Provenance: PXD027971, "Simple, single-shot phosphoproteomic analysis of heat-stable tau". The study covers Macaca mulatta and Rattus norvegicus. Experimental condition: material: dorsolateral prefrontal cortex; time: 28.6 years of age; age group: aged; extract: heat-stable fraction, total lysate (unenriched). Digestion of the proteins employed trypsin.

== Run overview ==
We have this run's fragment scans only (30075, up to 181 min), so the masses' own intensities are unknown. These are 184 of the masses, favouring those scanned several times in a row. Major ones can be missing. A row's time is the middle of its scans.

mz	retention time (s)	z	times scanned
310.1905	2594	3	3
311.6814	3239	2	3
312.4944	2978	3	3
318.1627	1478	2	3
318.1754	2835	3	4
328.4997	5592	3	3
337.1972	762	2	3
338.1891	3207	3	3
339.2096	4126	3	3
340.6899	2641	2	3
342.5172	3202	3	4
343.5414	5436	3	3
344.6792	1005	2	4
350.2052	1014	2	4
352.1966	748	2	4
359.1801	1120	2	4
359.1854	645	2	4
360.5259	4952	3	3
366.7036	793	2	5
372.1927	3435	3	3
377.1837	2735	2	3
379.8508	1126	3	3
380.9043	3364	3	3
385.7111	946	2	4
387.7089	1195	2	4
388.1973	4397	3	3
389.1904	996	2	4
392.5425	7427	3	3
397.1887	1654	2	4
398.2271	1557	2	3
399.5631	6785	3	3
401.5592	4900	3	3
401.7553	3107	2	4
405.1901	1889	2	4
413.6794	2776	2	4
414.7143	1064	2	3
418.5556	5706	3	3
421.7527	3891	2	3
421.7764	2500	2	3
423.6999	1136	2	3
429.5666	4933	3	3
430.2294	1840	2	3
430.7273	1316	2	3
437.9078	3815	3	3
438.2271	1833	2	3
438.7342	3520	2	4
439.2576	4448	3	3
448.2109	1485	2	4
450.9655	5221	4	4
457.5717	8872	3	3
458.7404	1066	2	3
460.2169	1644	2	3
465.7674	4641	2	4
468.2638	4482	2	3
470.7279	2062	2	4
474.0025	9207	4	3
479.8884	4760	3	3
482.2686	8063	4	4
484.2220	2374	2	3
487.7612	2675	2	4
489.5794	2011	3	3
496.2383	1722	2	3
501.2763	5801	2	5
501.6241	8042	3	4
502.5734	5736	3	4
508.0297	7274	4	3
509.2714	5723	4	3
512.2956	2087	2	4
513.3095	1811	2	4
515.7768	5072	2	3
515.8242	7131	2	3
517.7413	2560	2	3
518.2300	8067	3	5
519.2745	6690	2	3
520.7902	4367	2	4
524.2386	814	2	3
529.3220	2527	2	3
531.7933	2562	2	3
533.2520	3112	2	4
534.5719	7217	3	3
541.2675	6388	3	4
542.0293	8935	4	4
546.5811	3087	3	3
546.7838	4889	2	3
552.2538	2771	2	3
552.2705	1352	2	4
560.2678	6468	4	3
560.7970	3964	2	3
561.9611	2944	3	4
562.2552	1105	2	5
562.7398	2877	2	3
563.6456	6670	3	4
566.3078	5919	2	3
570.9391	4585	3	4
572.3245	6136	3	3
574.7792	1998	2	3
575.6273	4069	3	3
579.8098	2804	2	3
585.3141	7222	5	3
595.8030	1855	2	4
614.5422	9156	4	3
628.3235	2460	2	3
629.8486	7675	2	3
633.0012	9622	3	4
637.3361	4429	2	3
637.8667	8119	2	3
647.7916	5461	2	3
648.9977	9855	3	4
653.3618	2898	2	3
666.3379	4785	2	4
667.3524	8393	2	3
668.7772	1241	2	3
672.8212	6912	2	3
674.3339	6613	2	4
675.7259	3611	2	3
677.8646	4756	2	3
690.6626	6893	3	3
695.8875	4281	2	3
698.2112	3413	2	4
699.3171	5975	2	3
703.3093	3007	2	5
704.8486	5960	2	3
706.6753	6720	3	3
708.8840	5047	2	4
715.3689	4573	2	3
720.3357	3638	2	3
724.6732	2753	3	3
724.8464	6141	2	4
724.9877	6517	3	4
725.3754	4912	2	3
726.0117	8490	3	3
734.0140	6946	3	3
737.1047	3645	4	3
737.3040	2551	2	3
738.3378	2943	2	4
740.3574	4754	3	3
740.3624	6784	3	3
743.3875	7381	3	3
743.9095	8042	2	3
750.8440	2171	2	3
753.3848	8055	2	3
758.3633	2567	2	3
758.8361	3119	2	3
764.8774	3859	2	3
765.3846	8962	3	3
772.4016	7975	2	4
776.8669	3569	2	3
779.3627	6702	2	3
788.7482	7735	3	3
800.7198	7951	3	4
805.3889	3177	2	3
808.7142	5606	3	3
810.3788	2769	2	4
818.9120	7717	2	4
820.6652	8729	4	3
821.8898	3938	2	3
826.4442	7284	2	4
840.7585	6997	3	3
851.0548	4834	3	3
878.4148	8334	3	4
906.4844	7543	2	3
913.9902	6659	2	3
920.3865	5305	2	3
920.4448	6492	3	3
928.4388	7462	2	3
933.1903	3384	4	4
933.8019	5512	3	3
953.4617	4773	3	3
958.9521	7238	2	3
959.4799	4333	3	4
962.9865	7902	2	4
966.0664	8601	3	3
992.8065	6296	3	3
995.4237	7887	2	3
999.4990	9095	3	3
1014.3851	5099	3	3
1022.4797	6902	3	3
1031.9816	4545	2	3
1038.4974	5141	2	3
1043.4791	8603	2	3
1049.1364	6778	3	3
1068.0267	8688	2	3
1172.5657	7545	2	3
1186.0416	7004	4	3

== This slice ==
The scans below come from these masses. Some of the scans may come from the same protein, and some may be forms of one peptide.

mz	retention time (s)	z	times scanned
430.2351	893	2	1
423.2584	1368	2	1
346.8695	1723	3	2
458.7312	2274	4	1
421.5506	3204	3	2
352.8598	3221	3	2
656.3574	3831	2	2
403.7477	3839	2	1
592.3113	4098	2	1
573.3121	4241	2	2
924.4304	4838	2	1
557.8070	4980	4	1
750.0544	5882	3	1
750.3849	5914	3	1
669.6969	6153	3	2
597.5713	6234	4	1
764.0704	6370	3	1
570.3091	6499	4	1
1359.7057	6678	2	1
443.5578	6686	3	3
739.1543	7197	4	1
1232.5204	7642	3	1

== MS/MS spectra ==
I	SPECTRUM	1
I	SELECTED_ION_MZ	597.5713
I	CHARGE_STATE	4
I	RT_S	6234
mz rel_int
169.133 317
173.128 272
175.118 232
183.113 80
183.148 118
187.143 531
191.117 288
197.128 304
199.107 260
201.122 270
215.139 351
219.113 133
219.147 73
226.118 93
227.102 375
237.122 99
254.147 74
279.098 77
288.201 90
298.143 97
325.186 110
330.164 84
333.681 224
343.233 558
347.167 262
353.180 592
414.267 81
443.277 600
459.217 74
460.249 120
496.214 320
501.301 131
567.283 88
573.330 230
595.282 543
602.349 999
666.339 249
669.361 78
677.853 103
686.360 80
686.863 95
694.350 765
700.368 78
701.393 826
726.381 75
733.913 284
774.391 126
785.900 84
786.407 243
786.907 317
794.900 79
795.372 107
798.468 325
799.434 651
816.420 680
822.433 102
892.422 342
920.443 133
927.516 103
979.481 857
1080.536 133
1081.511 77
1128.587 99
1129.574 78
Best candidate: DKDHVVPEPLKNESPVTSAPVK with an M+1 precursor, secure, 99%
Peak identities: 343.233 y3, 414.267 y4, 501.301 y5, 602.349 y6, 798.468 y8, 1128.587 y11, 733.913 y14²⁺, 496.214 b4, 595.282 b5, 298.143 b5²⁺, 694.350 b6, 920.443 b8, 686.863 b12²⁺, 794.900 b14²⁺, 226.118 b2-H2O, 227.102 b2-NH3, 677.853 b12-H2O²⁺, 785.900 b14-H2O²⁺, 567.283 a5, 459.217 int(KNES), 786.407 b14-H2O²⁺ isotope, 786.907 b14-H2O²⁺ 2nd isotope

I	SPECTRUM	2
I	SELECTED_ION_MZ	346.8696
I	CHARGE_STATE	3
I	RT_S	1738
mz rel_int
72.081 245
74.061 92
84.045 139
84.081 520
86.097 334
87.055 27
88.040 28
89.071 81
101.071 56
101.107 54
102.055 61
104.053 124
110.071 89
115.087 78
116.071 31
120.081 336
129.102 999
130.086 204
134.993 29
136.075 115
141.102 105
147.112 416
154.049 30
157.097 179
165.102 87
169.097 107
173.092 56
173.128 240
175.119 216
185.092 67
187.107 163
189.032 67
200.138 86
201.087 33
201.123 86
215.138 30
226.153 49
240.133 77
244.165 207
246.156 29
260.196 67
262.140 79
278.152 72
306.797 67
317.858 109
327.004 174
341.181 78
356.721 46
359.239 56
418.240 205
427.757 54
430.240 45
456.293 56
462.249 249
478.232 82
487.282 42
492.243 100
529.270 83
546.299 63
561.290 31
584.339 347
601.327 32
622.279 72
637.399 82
Best candidate: SPAAKPAATPK, secure, 99%
Peak identities: 147.112 y1, 74.061 y1²⁺, 244.165 y2, 487.282 y5, 584.339 y6, 356.721 y7²⁺, 427.757 y9²⁺, 317.858 y10³⁺, 185.092 b2, 129.102 y1-H2O, 130.086 y1-NH3, 226.153 y2-H2O, 157.097 a2, 240.133 int(PAA), 341.181 int(PAAT), 84.081 immonium K-NH3, 101.107 immonium K

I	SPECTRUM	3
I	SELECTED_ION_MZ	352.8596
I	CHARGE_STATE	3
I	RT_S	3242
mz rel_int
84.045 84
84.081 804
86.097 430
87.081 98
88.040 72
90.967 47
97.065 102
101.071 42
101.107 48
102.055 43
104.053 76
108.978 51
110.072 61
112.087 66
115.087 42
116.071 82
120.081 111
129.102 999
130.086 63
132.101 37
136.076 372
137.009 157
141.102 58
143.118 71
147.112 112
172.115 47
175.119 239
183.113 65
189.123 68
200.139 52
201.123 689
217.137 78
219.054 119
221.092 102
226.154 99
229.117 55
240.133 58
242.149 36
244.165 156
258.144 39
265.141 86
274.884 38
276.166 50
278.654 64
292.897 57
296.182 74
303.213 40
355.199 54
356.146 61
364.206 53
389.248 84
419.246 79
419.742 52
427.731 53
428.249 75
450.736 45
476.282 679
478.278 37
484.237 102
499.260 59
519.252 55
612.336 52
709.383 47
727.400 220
Best candidate: RRPQSQER, probable, 90%
Peak identities: 175.119 y1, 519.252 y4, 450.736 y7²⁺, 296.182 b2-NH3, 84.045 immonium E-H2O, 101.071 immonium Q, 102.055 immonium E, 112.087 immonium R-NH3

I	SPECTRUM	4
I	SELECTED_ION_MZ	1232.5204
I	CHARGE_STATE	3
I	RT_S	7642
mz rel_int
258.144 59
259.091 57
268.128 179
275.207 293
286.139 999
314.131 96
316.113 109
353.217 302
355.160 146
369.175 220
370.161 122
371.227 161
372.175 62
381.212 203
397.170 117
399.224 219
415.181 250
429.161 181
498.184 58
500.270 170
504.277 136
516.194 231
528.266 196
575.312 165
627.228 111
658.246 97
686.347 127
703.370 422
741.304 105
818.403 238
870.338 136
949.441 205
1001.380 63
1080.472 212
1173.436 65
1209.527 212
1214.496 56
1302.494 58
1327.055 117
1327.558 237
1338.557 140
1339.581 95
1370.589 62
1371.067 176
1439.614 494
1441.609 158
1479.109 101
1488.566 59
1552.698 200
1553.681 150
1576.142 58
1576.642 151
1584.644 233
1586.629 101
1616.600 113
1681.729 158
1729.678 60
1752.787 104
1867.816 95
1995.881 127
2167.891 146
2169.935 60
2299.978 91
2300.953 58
Best candidate: EGVIEPDTDSPQEMGDENAEITEEMMDQANDKK, secure, 99%
Peak identities: 275.207 y2, 504.277 y4, 575.312 y5, 703.370 y6, 818.403 y7, 949.441 y8, 1080.472 y9, 1209.527 y10, 1338.557 y11, 1439.614 y12, 1552.698 y13, 1681.729 y14, 1752.787 y15, 1995.881 y17, 2167.891 y19, 1214.496 y21²⁺, 1327.055 y23²⁺, 1370.589 y24²⁺, 1584.644 y28²⁺, 286.139 b3, 399.224 b4, 528.266 b5, 686.347 y6-NH3, 1576.142 y28-NH3²⁺, 268.128 b3-H2O, 381.212 b4-H2O, 258.144 a3, 371.227 a4, 500.270 a5, 259.091 int(EE), 355.160 int(PQE), 429.161 int(PDTD), 516.194 int(PDTDS), 658.246 int(PQEMGD), 1327.558 y23²⁺ isotope, 1576.642 y28-NH3²⁺ isotope

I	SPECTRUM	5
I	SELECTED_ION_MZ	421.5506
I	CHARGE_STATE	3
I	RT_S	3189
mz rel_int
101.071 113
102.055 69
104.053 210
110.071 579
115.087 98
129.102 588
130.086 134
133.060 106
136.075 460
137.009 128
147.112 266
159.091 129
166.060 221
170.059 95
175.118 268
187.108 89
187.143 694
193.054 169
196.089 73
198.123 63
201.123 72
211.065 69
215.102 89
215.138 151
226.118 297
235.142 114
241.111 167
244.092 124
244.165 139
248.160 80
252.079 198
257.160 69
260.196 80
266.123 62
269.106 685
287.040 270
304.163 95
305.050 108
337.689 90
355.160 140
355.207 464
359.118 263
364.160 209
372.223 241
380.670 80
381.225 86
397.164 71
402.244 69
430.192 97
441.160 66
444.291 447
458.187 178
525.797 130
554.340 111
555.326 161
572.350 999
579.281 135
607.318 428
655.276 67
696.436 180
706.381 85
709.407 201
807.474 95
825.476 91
Best candidate: DQDVVVPEHPK, secure, 99%
Peak identities: 147.112 y1, 244.165 y2, 381.225 y3, 607.318 y5, 304.163 y5²⁺, 706.381 y6, 244.092 b2, 359.118 b3, 458.187 b4, 129.102 y1-H2O, 130.086 y1-NH3, 441.160 b4-NH3, 430.192 a4, 101.071 immonium Q, 102.055 immonium E, 110.071 immonium H

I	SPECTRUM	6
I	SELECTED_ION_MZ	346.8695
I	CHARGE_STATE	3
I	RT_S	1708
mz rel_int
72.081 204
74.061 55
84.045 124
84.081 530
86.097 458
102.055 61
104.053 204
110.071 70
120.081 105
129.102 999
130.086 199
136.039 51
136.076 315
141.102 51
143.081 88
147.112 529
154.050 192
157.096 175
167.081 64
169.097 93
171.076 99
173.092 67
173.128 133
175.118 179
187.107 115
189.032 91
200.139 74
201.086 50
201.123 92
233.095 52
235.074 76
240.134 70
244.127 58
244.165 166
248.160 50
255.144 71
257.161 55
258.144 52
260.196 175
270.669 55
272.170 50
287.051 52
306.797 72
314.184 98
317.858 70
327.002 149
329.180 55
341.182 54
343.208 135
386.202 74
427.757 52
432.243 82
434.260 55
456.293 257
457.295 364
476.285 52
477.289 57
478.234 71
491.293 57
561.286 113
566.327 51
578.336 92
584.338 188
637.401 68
Same precursor as scan 2. Shared peaks include that scan's y1, y1²⁺, y2, y6, y9²⁺ and y10³⁺.
Best candidate: SPAAKPAATPK, secure, 99%
Peak identities: 147.112 y1, 74.061 y1²⁺, 244.165 y2, 584.338 y6, 427.757 y9²⁺, 476.285 y10²⁺, 317.858 y10³⁺, 129.102 y1-H2O, 130.086 y1-NH3, 566.327 y6-H2O, 167.081 b2-H2O, 157.096 a2, 84.081 immonium K-NH3

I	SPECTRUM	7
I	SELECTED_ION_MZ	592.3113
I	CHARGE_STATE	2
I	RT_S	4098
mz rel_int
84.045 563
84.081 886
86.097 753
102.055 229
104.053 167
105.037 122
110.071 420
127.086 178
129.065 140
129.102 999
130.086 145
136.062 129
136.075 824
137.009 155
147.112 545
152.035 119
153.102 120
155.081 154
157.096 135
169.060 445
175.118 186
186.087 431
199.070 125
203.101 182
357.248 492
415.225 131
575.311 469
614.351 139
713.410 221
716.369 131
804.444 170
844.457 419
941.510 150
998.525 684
Best candidate: GQGPMVQEPLK, secure, 99%
Peak identities: 147.112 y1, 357.248 y3, 614.351 y5, 713.410 y6, 844.457 y7, 941.510 y8, 998.525 y9, 186.087 b2, 129.102 y1-H2O, 130.086 y1-NH3, 169.060 b2-NH3, 127.086 int(GP-CO), 155.081 int(GP), 84.045 immonium E-H2O, 84.081 immonium K-NH3, 86.097 immonium L/I, 102.055 immonium E, 104.053 immonium M

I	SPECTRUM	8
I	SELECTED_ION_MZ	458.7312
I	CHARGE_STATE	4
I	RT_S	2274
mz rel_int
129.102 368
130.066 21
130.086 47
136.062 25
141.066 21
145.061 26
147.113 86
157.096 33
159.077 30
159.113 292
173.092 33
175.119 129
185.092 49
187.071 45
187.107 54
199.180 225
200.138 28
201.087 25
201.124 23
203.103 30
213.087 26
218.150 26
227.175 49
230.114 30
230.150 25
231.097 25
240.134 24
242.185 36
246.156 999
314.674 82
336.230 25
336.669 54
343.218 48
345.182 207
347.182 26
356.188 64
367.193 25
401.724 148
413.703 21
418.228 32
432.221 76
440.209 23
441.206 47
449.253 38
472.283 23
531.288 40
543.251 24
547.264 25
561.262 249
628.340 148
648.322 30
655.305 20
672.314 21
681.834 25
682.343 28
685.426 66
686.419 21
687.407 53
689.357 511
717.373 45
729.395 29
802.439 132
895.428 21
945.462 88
Best candidate: SVEGPSTTKPDNKEQSK, probable, 90%
Peak identities: 147.113 y1, 367.193 y6²⁺, 945.462 y8, 187.107 b2, 129.102 y1-H2O, 130.086 y1-NH3, 173.092 y3-NH3²⁺, 159.113 a2

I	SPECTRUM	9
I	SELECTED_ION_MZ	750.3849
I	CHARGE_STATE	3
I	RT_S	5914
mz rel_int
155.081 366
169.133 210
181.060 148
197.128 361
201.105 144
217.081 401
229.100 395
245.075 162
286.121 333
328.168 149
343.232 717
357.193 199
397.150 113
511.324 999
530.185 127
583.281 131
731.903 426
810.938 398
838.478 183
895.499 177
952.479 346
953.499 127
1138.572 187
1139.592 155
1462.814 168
Best candidate: DEGPMVSAPVKDQGPMVPAPVK, probable, 90%
Peak identities: 343.232 y3, 511.324 y5, 838.478 y8, 895.499 y9, 1138.572 y11, 1462.814 y14, 731.903 y14²⁺, 810.938 y16²⁺, 245.075 b2, 530.185 b5, 217.081 a2, 155.081 int(GP), 169.133 int(PV-CO), 197.128 int(PV), 201.105 int(PM-CO), 229.100 int(PM), 286.121 int(GPM), 328.168 int(PMV)

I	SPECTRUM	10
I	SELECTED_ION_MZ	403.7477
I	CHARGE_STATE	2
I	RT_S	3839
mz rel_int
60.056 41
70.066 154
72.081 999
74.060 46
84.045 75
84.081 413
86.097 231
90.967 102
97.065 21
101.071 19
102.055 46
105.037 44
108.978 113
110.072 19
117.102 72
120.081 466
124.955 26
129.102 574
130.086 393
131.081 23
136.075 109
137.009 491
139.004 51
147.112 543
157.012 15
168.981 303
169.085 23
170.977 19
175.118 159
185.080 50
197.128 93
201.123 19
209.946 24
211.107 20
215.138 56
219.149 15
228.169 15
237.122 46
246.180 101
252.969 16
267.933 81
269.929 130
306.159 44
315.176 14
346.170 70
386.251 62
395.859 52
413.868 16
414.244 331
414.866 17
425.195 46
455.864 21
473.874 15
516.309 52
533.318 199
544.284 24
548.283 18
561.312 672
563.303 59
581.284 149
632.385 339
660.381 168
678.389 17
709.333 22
Best candidate: RASVFVK, outside chance, 30%
Peak identities: 147.112 y1, 246.180 y2, 315.176 b3, 414.244 b4, 561.312 b5, 660.381 b6, 129.102 y1-H2O, 130.086 y1-NH3, 228.169 y2-H2O, 544.284 b5-NH3, 386.251 a4, 533.318 a5, 632.385 a6, 72.081 immonium V, 84.081 immonium K-NH3, 120.081 immonium F

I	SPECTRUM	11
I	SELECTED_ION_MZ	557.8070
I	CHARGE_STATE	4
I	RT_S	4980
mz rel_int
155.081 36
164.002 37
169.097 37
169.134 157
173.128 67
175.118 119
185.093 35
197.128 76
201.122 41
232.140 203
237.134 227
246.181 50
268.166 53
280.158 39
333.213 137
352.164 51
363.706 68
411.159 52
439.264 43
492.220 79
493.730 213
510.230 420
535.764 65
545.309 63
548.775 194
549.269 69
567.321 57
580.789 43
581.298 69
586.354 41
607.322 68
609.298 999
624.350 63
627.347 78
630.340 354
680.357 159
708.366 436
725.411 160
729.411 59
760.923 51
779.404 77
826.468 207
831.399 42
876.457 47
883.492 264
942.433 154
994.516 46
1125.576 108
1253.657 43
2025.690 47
Best candidate: VHDSAVVAPVKNQGPVAPESVK, secure, 99%
Peak identities: 246.181 y2, 333.213 y3, 280.158 y5²⁺, 630.340 y6, 729.411 y7, 826.468 y8, 883.492 y9, 1125.576 y11, 627.347 y12²⁺, 725.411 y14²⁺, 760.923 y15²⁺, 237.134 b2, 352.164 b3, 510.230 b5, 609.298 b6, 708.366 b7, 779.404 b8, 876.457 b9, 994.516 y10-NH3, 492.220 b5-H2O, 155.081 int(GP), 169.097 int(AP), 169.134 int(PV-CO), 197.128 int(PV), 268.166 int(VAP), 411.159 int(HDSA), 439.264 int(PVKN), 567.321 int(PVKNQ), 624.350 int(PVKNQG)

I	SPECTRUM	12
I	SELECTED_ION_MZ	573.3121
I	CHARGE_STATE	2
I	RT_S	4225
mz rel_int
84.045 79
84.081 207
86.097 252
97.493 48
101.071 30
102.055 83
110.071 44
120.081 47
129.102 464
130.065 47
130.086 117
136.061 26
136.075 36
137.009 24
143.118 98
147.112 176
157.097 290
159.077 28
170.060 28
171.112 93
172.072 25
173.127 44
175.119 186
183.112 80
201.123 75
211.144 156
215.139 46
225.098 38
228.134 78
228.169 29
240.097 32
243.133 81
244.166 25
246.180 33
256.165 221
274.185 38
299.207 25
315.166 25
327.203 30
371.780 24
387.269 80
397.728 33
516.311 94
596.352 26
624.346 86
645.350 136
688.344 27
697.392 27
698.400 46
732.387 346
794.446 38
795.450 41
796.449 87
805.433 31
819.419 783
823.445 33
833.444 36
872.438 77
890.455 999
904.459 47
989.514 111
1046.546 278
Best candidate: VGVASSEELVR, secure, 99%
Peak identities: 175.119 y1, 274.185 y2, 387.269 y3, 516.311 y4, 645.350 y5, 732.387 y6, 819.419 y7, 890.455 y8, 989.514 y9, 1046.546 y10, 157.097 b2, 256.165 b3, 327.203 b4, 872.438 b9, 129.102 a2, 228.169 a3, 299.207 a4, 143.118 int(VA-CO), 159.077 int(AS), 171.112 int(VA), 215.139 int(EL-CO), 228.134 int(GVA), 243.133 int(EL), 315.166 int(GVAS), 84.045 immonium E-H2O, 86.097 immonium L/I, 102.055 immonium E

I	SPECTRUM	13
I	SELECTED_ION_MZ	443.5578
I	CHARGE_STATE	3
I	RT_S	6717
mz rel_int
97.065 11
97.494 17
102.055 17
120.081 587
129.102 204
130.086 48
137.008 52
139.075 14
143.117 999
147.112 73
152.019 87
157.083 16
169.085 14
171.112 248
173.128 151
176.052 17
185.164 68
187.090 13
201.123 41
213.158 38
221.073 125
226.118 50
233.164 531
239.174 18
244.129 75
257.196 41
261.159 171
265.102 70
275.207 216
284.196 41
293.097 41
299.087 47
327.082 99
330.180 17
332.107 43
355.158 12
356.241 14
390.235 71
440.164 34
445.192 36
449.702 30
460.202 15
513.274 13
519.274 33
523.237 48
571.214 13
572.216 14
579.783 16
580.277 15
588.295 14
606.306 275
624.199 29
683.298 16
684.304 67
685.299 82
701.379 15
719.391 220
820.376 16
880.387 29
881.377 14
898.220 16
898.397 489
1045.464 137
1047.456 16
Best candidate: no reliable match

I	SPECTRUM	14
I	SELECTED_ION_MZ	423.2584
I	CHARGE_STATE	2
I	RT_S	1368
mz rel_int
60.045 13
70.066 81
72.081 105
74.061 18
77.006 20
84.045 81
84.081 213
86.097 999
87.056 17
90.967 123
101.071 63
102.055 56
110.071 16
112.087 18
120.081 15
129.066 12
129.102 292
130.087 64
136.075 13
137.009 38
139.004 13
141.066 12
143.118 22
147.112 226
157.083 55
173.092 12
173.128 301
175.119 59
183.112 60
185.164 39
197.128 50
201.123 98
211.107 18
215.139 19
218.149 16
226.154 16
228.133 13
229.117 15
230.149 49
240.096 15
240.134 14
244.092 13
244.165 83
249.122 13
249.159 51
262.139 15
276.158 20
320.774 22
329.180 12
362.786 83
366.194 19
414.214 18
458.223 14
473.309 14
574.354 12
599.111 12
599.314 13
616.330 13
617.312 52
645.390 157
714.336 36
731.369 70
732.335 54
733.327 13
Best candidate: TVATTKPK, secure, 99%
Peak identities: 147.112 y1, 244.165 y2, 473.309 y4, 574.354 y5, 645.390 y6, 201.123 b2, 129.102 y1-H2O, 130.087 y1-NH3, 226.154 y2-H2O, 183.112 b2-H2O, 74.061 a1, 173.128 a2, 70.066 immonium P, 72.081 immonium V, 84.081 immonium K-NH3

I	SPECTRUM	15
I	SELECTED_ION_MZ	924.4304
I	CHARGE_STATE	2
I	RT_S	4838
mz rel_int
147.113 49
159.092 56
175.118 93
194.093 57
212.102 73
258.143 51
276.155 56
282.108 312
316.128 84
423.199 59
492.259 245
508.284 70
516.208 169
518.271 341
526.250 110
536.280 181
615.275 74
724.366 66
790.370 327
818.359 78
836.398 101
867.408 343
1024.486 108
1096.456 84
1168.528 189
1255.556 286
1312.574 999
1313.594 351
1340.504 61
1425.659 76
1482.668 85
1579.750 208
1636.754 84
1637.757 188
Best candidate: GGPGPGLGSGSTSGTADSVMR, secure, 99%
Peak identities: 175.118 y1, 492.259 y4, 836.398 y8, 1168.528 y12, 1255.556 y13, 1312.574 y14, 1425.659 y15, 1482.668 y16, 1579.750 y17, 790.370 y17²⁺, 1636.754 y18, 867.408 y19²⁺, 212.102 b3, 423.199 b6, 536.280 b7, 194.093 b3-H2O, 518.271 b7-H2O, 508.284 a7, 258.143 int(LGS)

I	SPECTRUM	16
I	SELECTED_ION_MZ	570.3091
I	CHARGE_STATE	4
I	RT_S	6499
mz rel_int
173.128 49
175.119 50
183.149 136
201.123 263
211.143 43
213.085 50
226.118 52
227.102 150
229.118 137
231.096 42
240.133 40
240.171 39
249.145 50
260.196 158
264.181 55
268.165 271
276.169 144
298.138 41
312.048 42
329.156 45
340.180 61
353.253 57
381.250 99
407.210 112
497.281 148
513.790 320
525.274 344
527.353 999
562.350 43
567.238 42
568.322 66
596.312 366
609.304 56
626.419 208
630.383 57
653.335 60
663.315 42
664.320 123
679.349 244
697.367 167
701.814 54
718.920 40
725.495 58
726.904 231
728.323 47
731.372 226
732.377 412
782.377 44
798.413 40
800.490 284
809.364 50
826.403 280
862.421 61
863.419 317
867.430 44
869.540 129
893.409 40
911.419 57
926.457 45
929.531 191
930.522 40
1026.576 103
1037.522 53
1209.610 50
Best candidate: N(deam)RGPVATEPDKDQGSVVPGLLK, probable, 90%
Peak identities: 260.196 y2, 527.353 y5, 264.181 y5²⁺, 626.419 y6, 725.495 y7, 869.540 y9, 726.904 y14²⁺, 329.156 b3, 525.274 b5, 596.312 b6, 697.367 b7, 826.403 b8, 679.349 b7-H2O, 340.180 b7-H2O²⁺, 809.364 b8-NH3, 867.430 b17-H2O²⁺, 497.281 a5, 568.322 a6, 798.413 a8, 213.085 int(PD), 227.102 int(EP), 231.096 int(TE), 268.165 int(PVA), 381.250 int(PGLL)

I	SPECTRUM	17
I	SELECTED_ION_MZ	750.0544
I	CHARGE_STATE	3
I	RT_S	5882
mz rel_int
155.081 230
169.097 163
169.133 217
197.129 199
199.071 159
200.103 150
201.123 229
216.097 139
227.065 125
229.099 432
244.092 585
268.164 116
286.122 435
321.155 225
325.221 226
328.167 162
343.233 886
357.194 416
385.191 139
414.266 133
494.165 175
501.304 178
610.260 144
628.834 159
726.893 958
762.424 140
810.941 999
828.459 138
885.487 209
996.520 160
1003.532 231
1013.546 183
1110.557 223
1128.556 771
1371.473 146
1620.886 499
Best candidate: DQGPMVPAPVKDQGPMVSAPVK, secure, 99%
Peak identities: 343.233 y3, 414.266 y4, 501.304 y5, 828.459 y8, 885.487 y9, 1013.546 y10, 1128.556 y11, 628.834 y12²⁺, 726.893 y14²⁺, 762.424 y15²⁺, 1620.886 y16, 810.941 y16²⁺, 244.092 b2, 325.221 y3-H2O, 996.520 y10-NH3, 1110.557 y11-H2O, 227.065 b2-NH3, 610.260 b6-H2O, 216.097 a2, 155.081 int(GP), 169.097 int(PA), 169.133 int(VP-CO), 197.129 int(VP), 229.099 int(PM), 268.164 int(VPA), 286.122 int(GPM), 328.167 int(PMV), 385.191 int(GPMV)

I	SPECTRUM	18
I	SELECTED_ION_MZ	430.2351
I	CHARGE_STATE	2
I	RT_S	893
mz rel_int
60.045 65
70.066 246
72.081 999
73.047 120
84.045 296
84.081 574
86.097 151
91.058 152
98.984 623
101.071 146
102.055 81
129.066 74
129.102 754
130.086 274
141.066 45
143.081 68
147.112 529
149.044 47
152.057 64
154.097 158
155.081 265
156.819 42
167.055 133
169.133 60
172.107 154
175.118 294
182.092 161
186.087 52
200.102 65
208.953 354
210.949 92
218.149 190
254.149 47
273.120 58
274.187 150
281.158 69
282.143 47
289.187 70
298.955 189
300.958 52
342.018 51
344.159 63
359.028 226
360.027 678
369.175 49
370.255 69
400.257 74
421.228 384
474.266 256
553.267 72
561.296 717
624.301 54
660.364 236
Best candidate: QAVSGQAAK, secure, 99%
Peak identities: 147.112 y1, 218.149 y2, 289.187 y3, 474.266 y5, 561.296 y6, 660.364 y7, 200.102 b2, 129.102 y1-H2O, 130.086 y1-NH3, 182.092 b2-H2O, 282.143 b3-NH3, 369.175 b4-NH3, 553.267 b6-H2O, 624.301 b7-H2O, 101.071 a1, 172.107 a2, 421.228 p-H2O²⁺, 143.081 int(AA), 186.087 int(GQ), 273.120 int(SGQ), 60.045 immonium S, 72.081 immonium V, 84.045 immonium Q-NH3, 84.081 immonium K-NH3

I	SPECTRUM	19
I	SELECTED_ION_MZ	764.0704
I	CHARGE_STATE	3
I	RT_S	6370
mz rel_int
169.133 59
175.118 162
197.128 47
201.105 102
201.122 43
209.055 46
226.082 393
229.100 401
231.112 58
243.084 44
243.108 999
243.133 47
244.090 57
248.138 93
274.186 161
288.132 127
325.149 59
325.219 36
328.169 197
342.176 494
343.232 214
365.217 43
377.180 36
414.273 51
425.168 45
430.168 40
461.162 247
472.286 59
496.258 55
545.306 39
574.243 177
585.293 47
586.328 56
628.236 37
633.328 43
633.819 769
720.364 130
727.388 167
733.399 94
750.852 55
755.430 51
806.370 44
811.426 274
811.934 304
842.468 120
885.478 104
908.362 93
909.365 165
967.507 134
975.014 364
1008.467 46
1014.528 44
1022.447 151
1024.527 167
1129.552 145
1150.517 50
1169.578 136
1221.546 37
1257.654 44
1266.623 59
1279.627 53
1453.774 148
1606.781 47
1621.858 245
Best candidate: NQVPMVPAPVKDEGPMVSAPVK, probable, 90%
Peak identities: 343.232 y3, 414.273 y4, 885.478 y9, 1014.528 y10, 1129.552 y11, 1257.654 y12, 1453.774 y14, 727.388 y14²⁺, 1621.858 y16, 811.426 y16²⁺, 975.014 y19²⁺, 243.108 b2, 342.176 b3, 226.082 b2-NH3, 325.149 b3-NH3, 169.133 int(VP-CO), 197.128 int(VP), 201.105 int(PM-CO), 229.100 int(PM), 328.169 int(VPM), 365.217 int(VPAP), 496.258 int(PMVPA), 811.934 y16²⁺ isotope

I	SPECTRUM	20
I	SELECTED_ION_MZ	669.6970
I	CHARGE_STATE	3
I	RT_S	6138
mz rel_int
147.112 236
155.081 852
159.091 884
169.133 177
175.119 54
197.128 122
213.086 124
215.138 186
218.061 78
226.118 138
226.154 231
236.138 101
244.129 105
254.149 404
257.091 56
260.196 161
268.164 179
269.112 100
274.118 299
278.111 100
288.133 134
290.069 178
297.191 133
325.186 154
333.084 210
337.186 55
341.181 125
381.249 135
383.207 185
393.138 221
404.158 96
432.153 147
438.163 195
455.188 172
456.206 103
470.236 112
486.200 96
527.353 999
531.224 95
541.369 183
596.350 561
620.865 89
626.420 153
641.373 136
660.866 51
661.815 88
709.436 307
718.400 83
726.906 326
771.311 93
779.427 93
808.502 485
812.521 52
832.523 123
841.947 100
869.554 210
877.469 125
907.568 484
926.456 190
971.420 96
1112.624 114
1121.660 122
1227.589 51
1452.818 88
Compared with scan 16, the neutral mass is about 271.14 Da lighter. Shared peaks include that scan's y2, y5, y6 and y14²⁺.
Best candidate: GPVATEPDKDQGSVVPGLLK, secure, 99%
Peak identities: 147.112 y1, 260.196 y2, 527.353 y5, 626.420 y6, 812.521 y8, 1112.624 y11, 620.865 y12²⁺, 726.906 y14²⁺, 841.947 y16²⁺, 877.469 y17²⁺, 155.081 b2, 254.149 b3, 325.186 b4, 236.138 b3-H2O, 226.154 a3, 297.191 a4, 226.118 int(GSV-H2O), 244.129 int(GSV), 268.164 int(PVA), 341.181 int(PDK), 381.249 int(PGLL), 456.206 int(PDKD)

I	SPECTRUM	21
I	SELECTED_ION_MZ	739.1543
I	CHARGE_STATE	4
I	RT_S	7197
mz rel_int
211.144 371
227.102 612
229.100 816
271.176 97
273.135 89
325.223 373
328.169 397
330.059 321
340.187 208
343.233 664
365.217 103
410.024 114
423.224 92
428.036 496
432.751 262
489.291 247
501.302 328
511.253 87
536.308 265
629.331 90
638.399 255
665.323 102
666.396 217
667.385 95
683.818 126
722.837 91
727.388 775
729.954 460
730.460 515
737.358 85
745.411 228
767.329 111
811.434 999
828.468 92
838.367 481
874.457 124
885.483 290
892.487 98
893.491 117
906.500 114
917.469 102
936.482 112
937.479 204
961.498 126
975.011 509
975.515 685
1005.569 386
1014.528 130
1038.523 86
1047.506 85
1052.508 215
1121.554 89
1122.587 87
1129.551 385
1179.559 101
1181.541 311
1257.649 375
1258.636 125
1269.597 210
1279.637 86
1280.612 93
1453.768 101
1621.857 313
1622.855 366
Compared with scan 19, this peptide measures about 663.40 Da heavier. Recurring here: that scan's y10, y11, y12, y14, y14²⁺, y16, y16²⁺ and y19²⁺. Shifted by that mass: scan 19's b2 to 906.500 (b8 here), b3 to 1005.569 (b9 here).
Best candidate: IPEPVKNQVPMVPAPVKDEGPMVSAPVK, secure, 99%
Peak identities: 343.233 y3, 501.302 y5, 828.468 y8, 885.483 y9, 1014.528 y10, 1129.551 y11, 1257.649 y12, 629.331 y12²⁺, 1453.768 y14, 727.388 y14²⁺, 1621.857 y16, 811.434 y16²⁺, 975.011 y19²⁺, 211.144 b2, 340.187 b3, 536.308 b5, 906.500 b8, 1005.569 b9, 325.223 y3-H2O, 328.169 int(VPM), 365.217 int(VPAP), 423.224 int(PEPV), 666.396 int(PVKNQV), 975.515 y19²⁺ isotope, 1622.855 y16 isotope

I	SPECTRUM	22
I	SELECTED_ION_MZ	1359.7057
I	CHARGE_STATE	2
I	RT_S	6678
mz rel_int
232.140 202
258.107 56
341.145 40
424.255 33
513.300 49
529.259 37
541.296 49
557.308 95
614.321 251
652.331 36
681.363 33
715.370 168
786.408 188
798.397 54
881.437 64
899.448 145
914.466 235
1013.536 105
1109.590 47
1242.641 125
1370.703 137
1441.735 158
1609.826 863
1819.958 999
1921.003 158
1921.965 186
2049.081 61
Best candidate: AEGLGLEQTPLPAAQTQVQATGPEVGR, secure, 99%
Peak identities: 232.140 y2, 557.308 y5, 614.321 y6, 715.370 y7, 786.408 y8, 914.466 y9, 1013.536 y10, 1242.641 y12, 1370.703 y13, 1441.735 y14, 1609.826 y16, 1819.958 y18, 1921.003 y19, 2049.081 y20, 258.107 b3, 541.296 b6, 798.397 b8, 899.448 b9, 1109.590 b11, 652.331 b7-H2O, 881.437 b9-H2O, 513.300 a6

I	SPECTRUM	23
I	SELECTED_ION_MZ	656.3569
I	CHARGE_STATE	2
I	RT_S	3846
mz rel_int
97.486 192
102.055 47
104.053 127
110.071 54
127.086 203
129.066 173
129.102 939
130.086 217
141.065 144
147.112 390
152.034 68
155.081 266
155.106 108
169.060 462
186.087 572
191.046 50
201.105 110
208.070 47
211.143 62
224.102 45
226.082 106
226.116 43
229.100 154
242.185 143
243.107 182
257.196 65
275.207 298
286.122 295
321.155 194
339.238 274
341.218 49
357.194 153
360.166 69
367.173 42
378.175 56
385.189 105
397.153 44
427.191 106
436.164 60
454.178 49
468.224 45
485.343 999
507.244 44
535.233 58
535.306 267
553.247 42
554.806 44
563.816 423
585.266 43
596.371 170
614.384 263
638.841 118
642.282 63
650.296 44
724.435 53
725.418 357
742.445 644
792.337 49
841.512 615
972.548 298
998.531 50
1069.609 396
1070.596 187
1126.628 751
Relative to scan 7, this peptide measures about 128.09 Da heavier. The peaks in common include scan 7's b2 and y1. Shifted by that mass: that scan's y3 to 485.343 (y4 here), y5 to 742.445 (y6 here), y6 to 841.512 (y7 here), y7 to 972.548 (y8 here), y8 to 1069.609 (y9 here).
Best candidate: GQGPMVQEPLKK, secure, 99%
Peak identities: 147.112 y1, 275.207 y2, 485.343 y4, 614.384 y5, 742.445 y6, 841.512 y7, 972.548 y8, 1069.609 y9, 535.306 y9²⁺, 1126.628 y10, 563.816 y10²⁺, 186.087 b2, 243.107 b3, 129.102 y1-H2O, 130.086 y1-NH3, 257.196 y2-H2O, 596.371 y5-H2O, 724.435 y6-H2O, 725.418 y6-NH3, 554.806 y10-H2O²⁺, 169.060 b2-NH3, 226.082 b3-NH3, 454.178 b5-NH3, 553.247 b6-NH3, 127.086 int(GP-CO), 155.081 int(GP), 201.105 int(PM-CO), 211.143 int(PL), 229.100 int(PM), 242.185 int(LK), 286.122 int(GPM), 339.238 int(PLK), 385.189 int(GPMV), 585.266 int(PMVQE), 102.055 immonium E, 104.053 immonium M

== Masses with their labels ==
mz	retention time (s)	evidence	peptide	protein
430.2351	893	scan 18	QAVSGQAAK	MAP6
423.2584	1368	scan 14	TVATTKPK	NOLC1
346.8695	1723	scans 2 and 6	SPAAKPAATPK	NOLC1
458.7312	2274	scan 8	SVEGPSTTKPDNKEQSK	MAP6
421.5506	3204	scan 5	DQDVVVPEHPK	a variant or close relative of MAP6
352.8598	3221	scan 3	RRPQSQER	MAP6
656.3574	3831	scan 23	GQGPMVQEPLKK	MAP6
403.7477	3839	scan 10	RASVFVK (only a guess)	STI1 domain-containing protein (G7N3X8), if the peptide is right
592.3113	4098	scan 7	GQGPMVQEPLK	MAP6
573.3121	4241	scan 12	VGVASSEELVR	Synaptosomal-associated protein 29 (A0A8J8XR51)
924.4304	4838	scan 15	GGPGPGLGSGSTSGTADSVMR	MAP6
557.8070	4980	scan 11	VHDSAVVAPVKNQGPVAPESVK	MAP6
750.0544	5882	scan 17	DQGPMVPAPVKDQGPMVSAPVK	MAP6
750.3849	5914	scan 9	DEGPMVSAPVKDQGPMVPAPVK	MAP6
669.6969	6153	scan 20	GPVATEPDKDQGSVVPGLLK	MAP6
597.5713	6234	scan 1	DKDHVVPEPLKNESPVTSAPVK with an M+1 precursor	MAP6
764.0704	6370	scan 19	NQVPMVPAPVKDEGPMVSAPVK	MAP6
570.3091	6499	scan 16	N(deam)RGPVATEPDKDQGSVVPGLLK	MAP6
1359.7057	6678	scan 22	AEGLGLEQTPLPAAQTQVQATGPEVGR	MAP6
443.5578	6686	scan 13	unknown	-
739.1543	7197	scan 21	IPEPVKNQVPMVPAPVKDEGPMVSAPVK	MAP6
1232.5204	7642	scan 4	EGVIEPDTDSPQEMGDENAEITEEMMDQANDKK	STI1 domain-containing protein (G7N3X8)

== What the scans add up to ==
- Scans 1, 3, 5, 7, 8, 9, 11, 15, 16, 17, 18, 19, 20, 21, 22 and 23: 16 peptides of Microtubule associated protein 6 (MAP6, A0A5F8AFI8) or of its close relatives.
- Scans 2, 6 and 14: 2 peptides of Nucleolar and coiled-body phosphoprotein 1 (NOLC1, H9G1U0). These scans cover residues 399-409 and 443-450 of its 704 residues.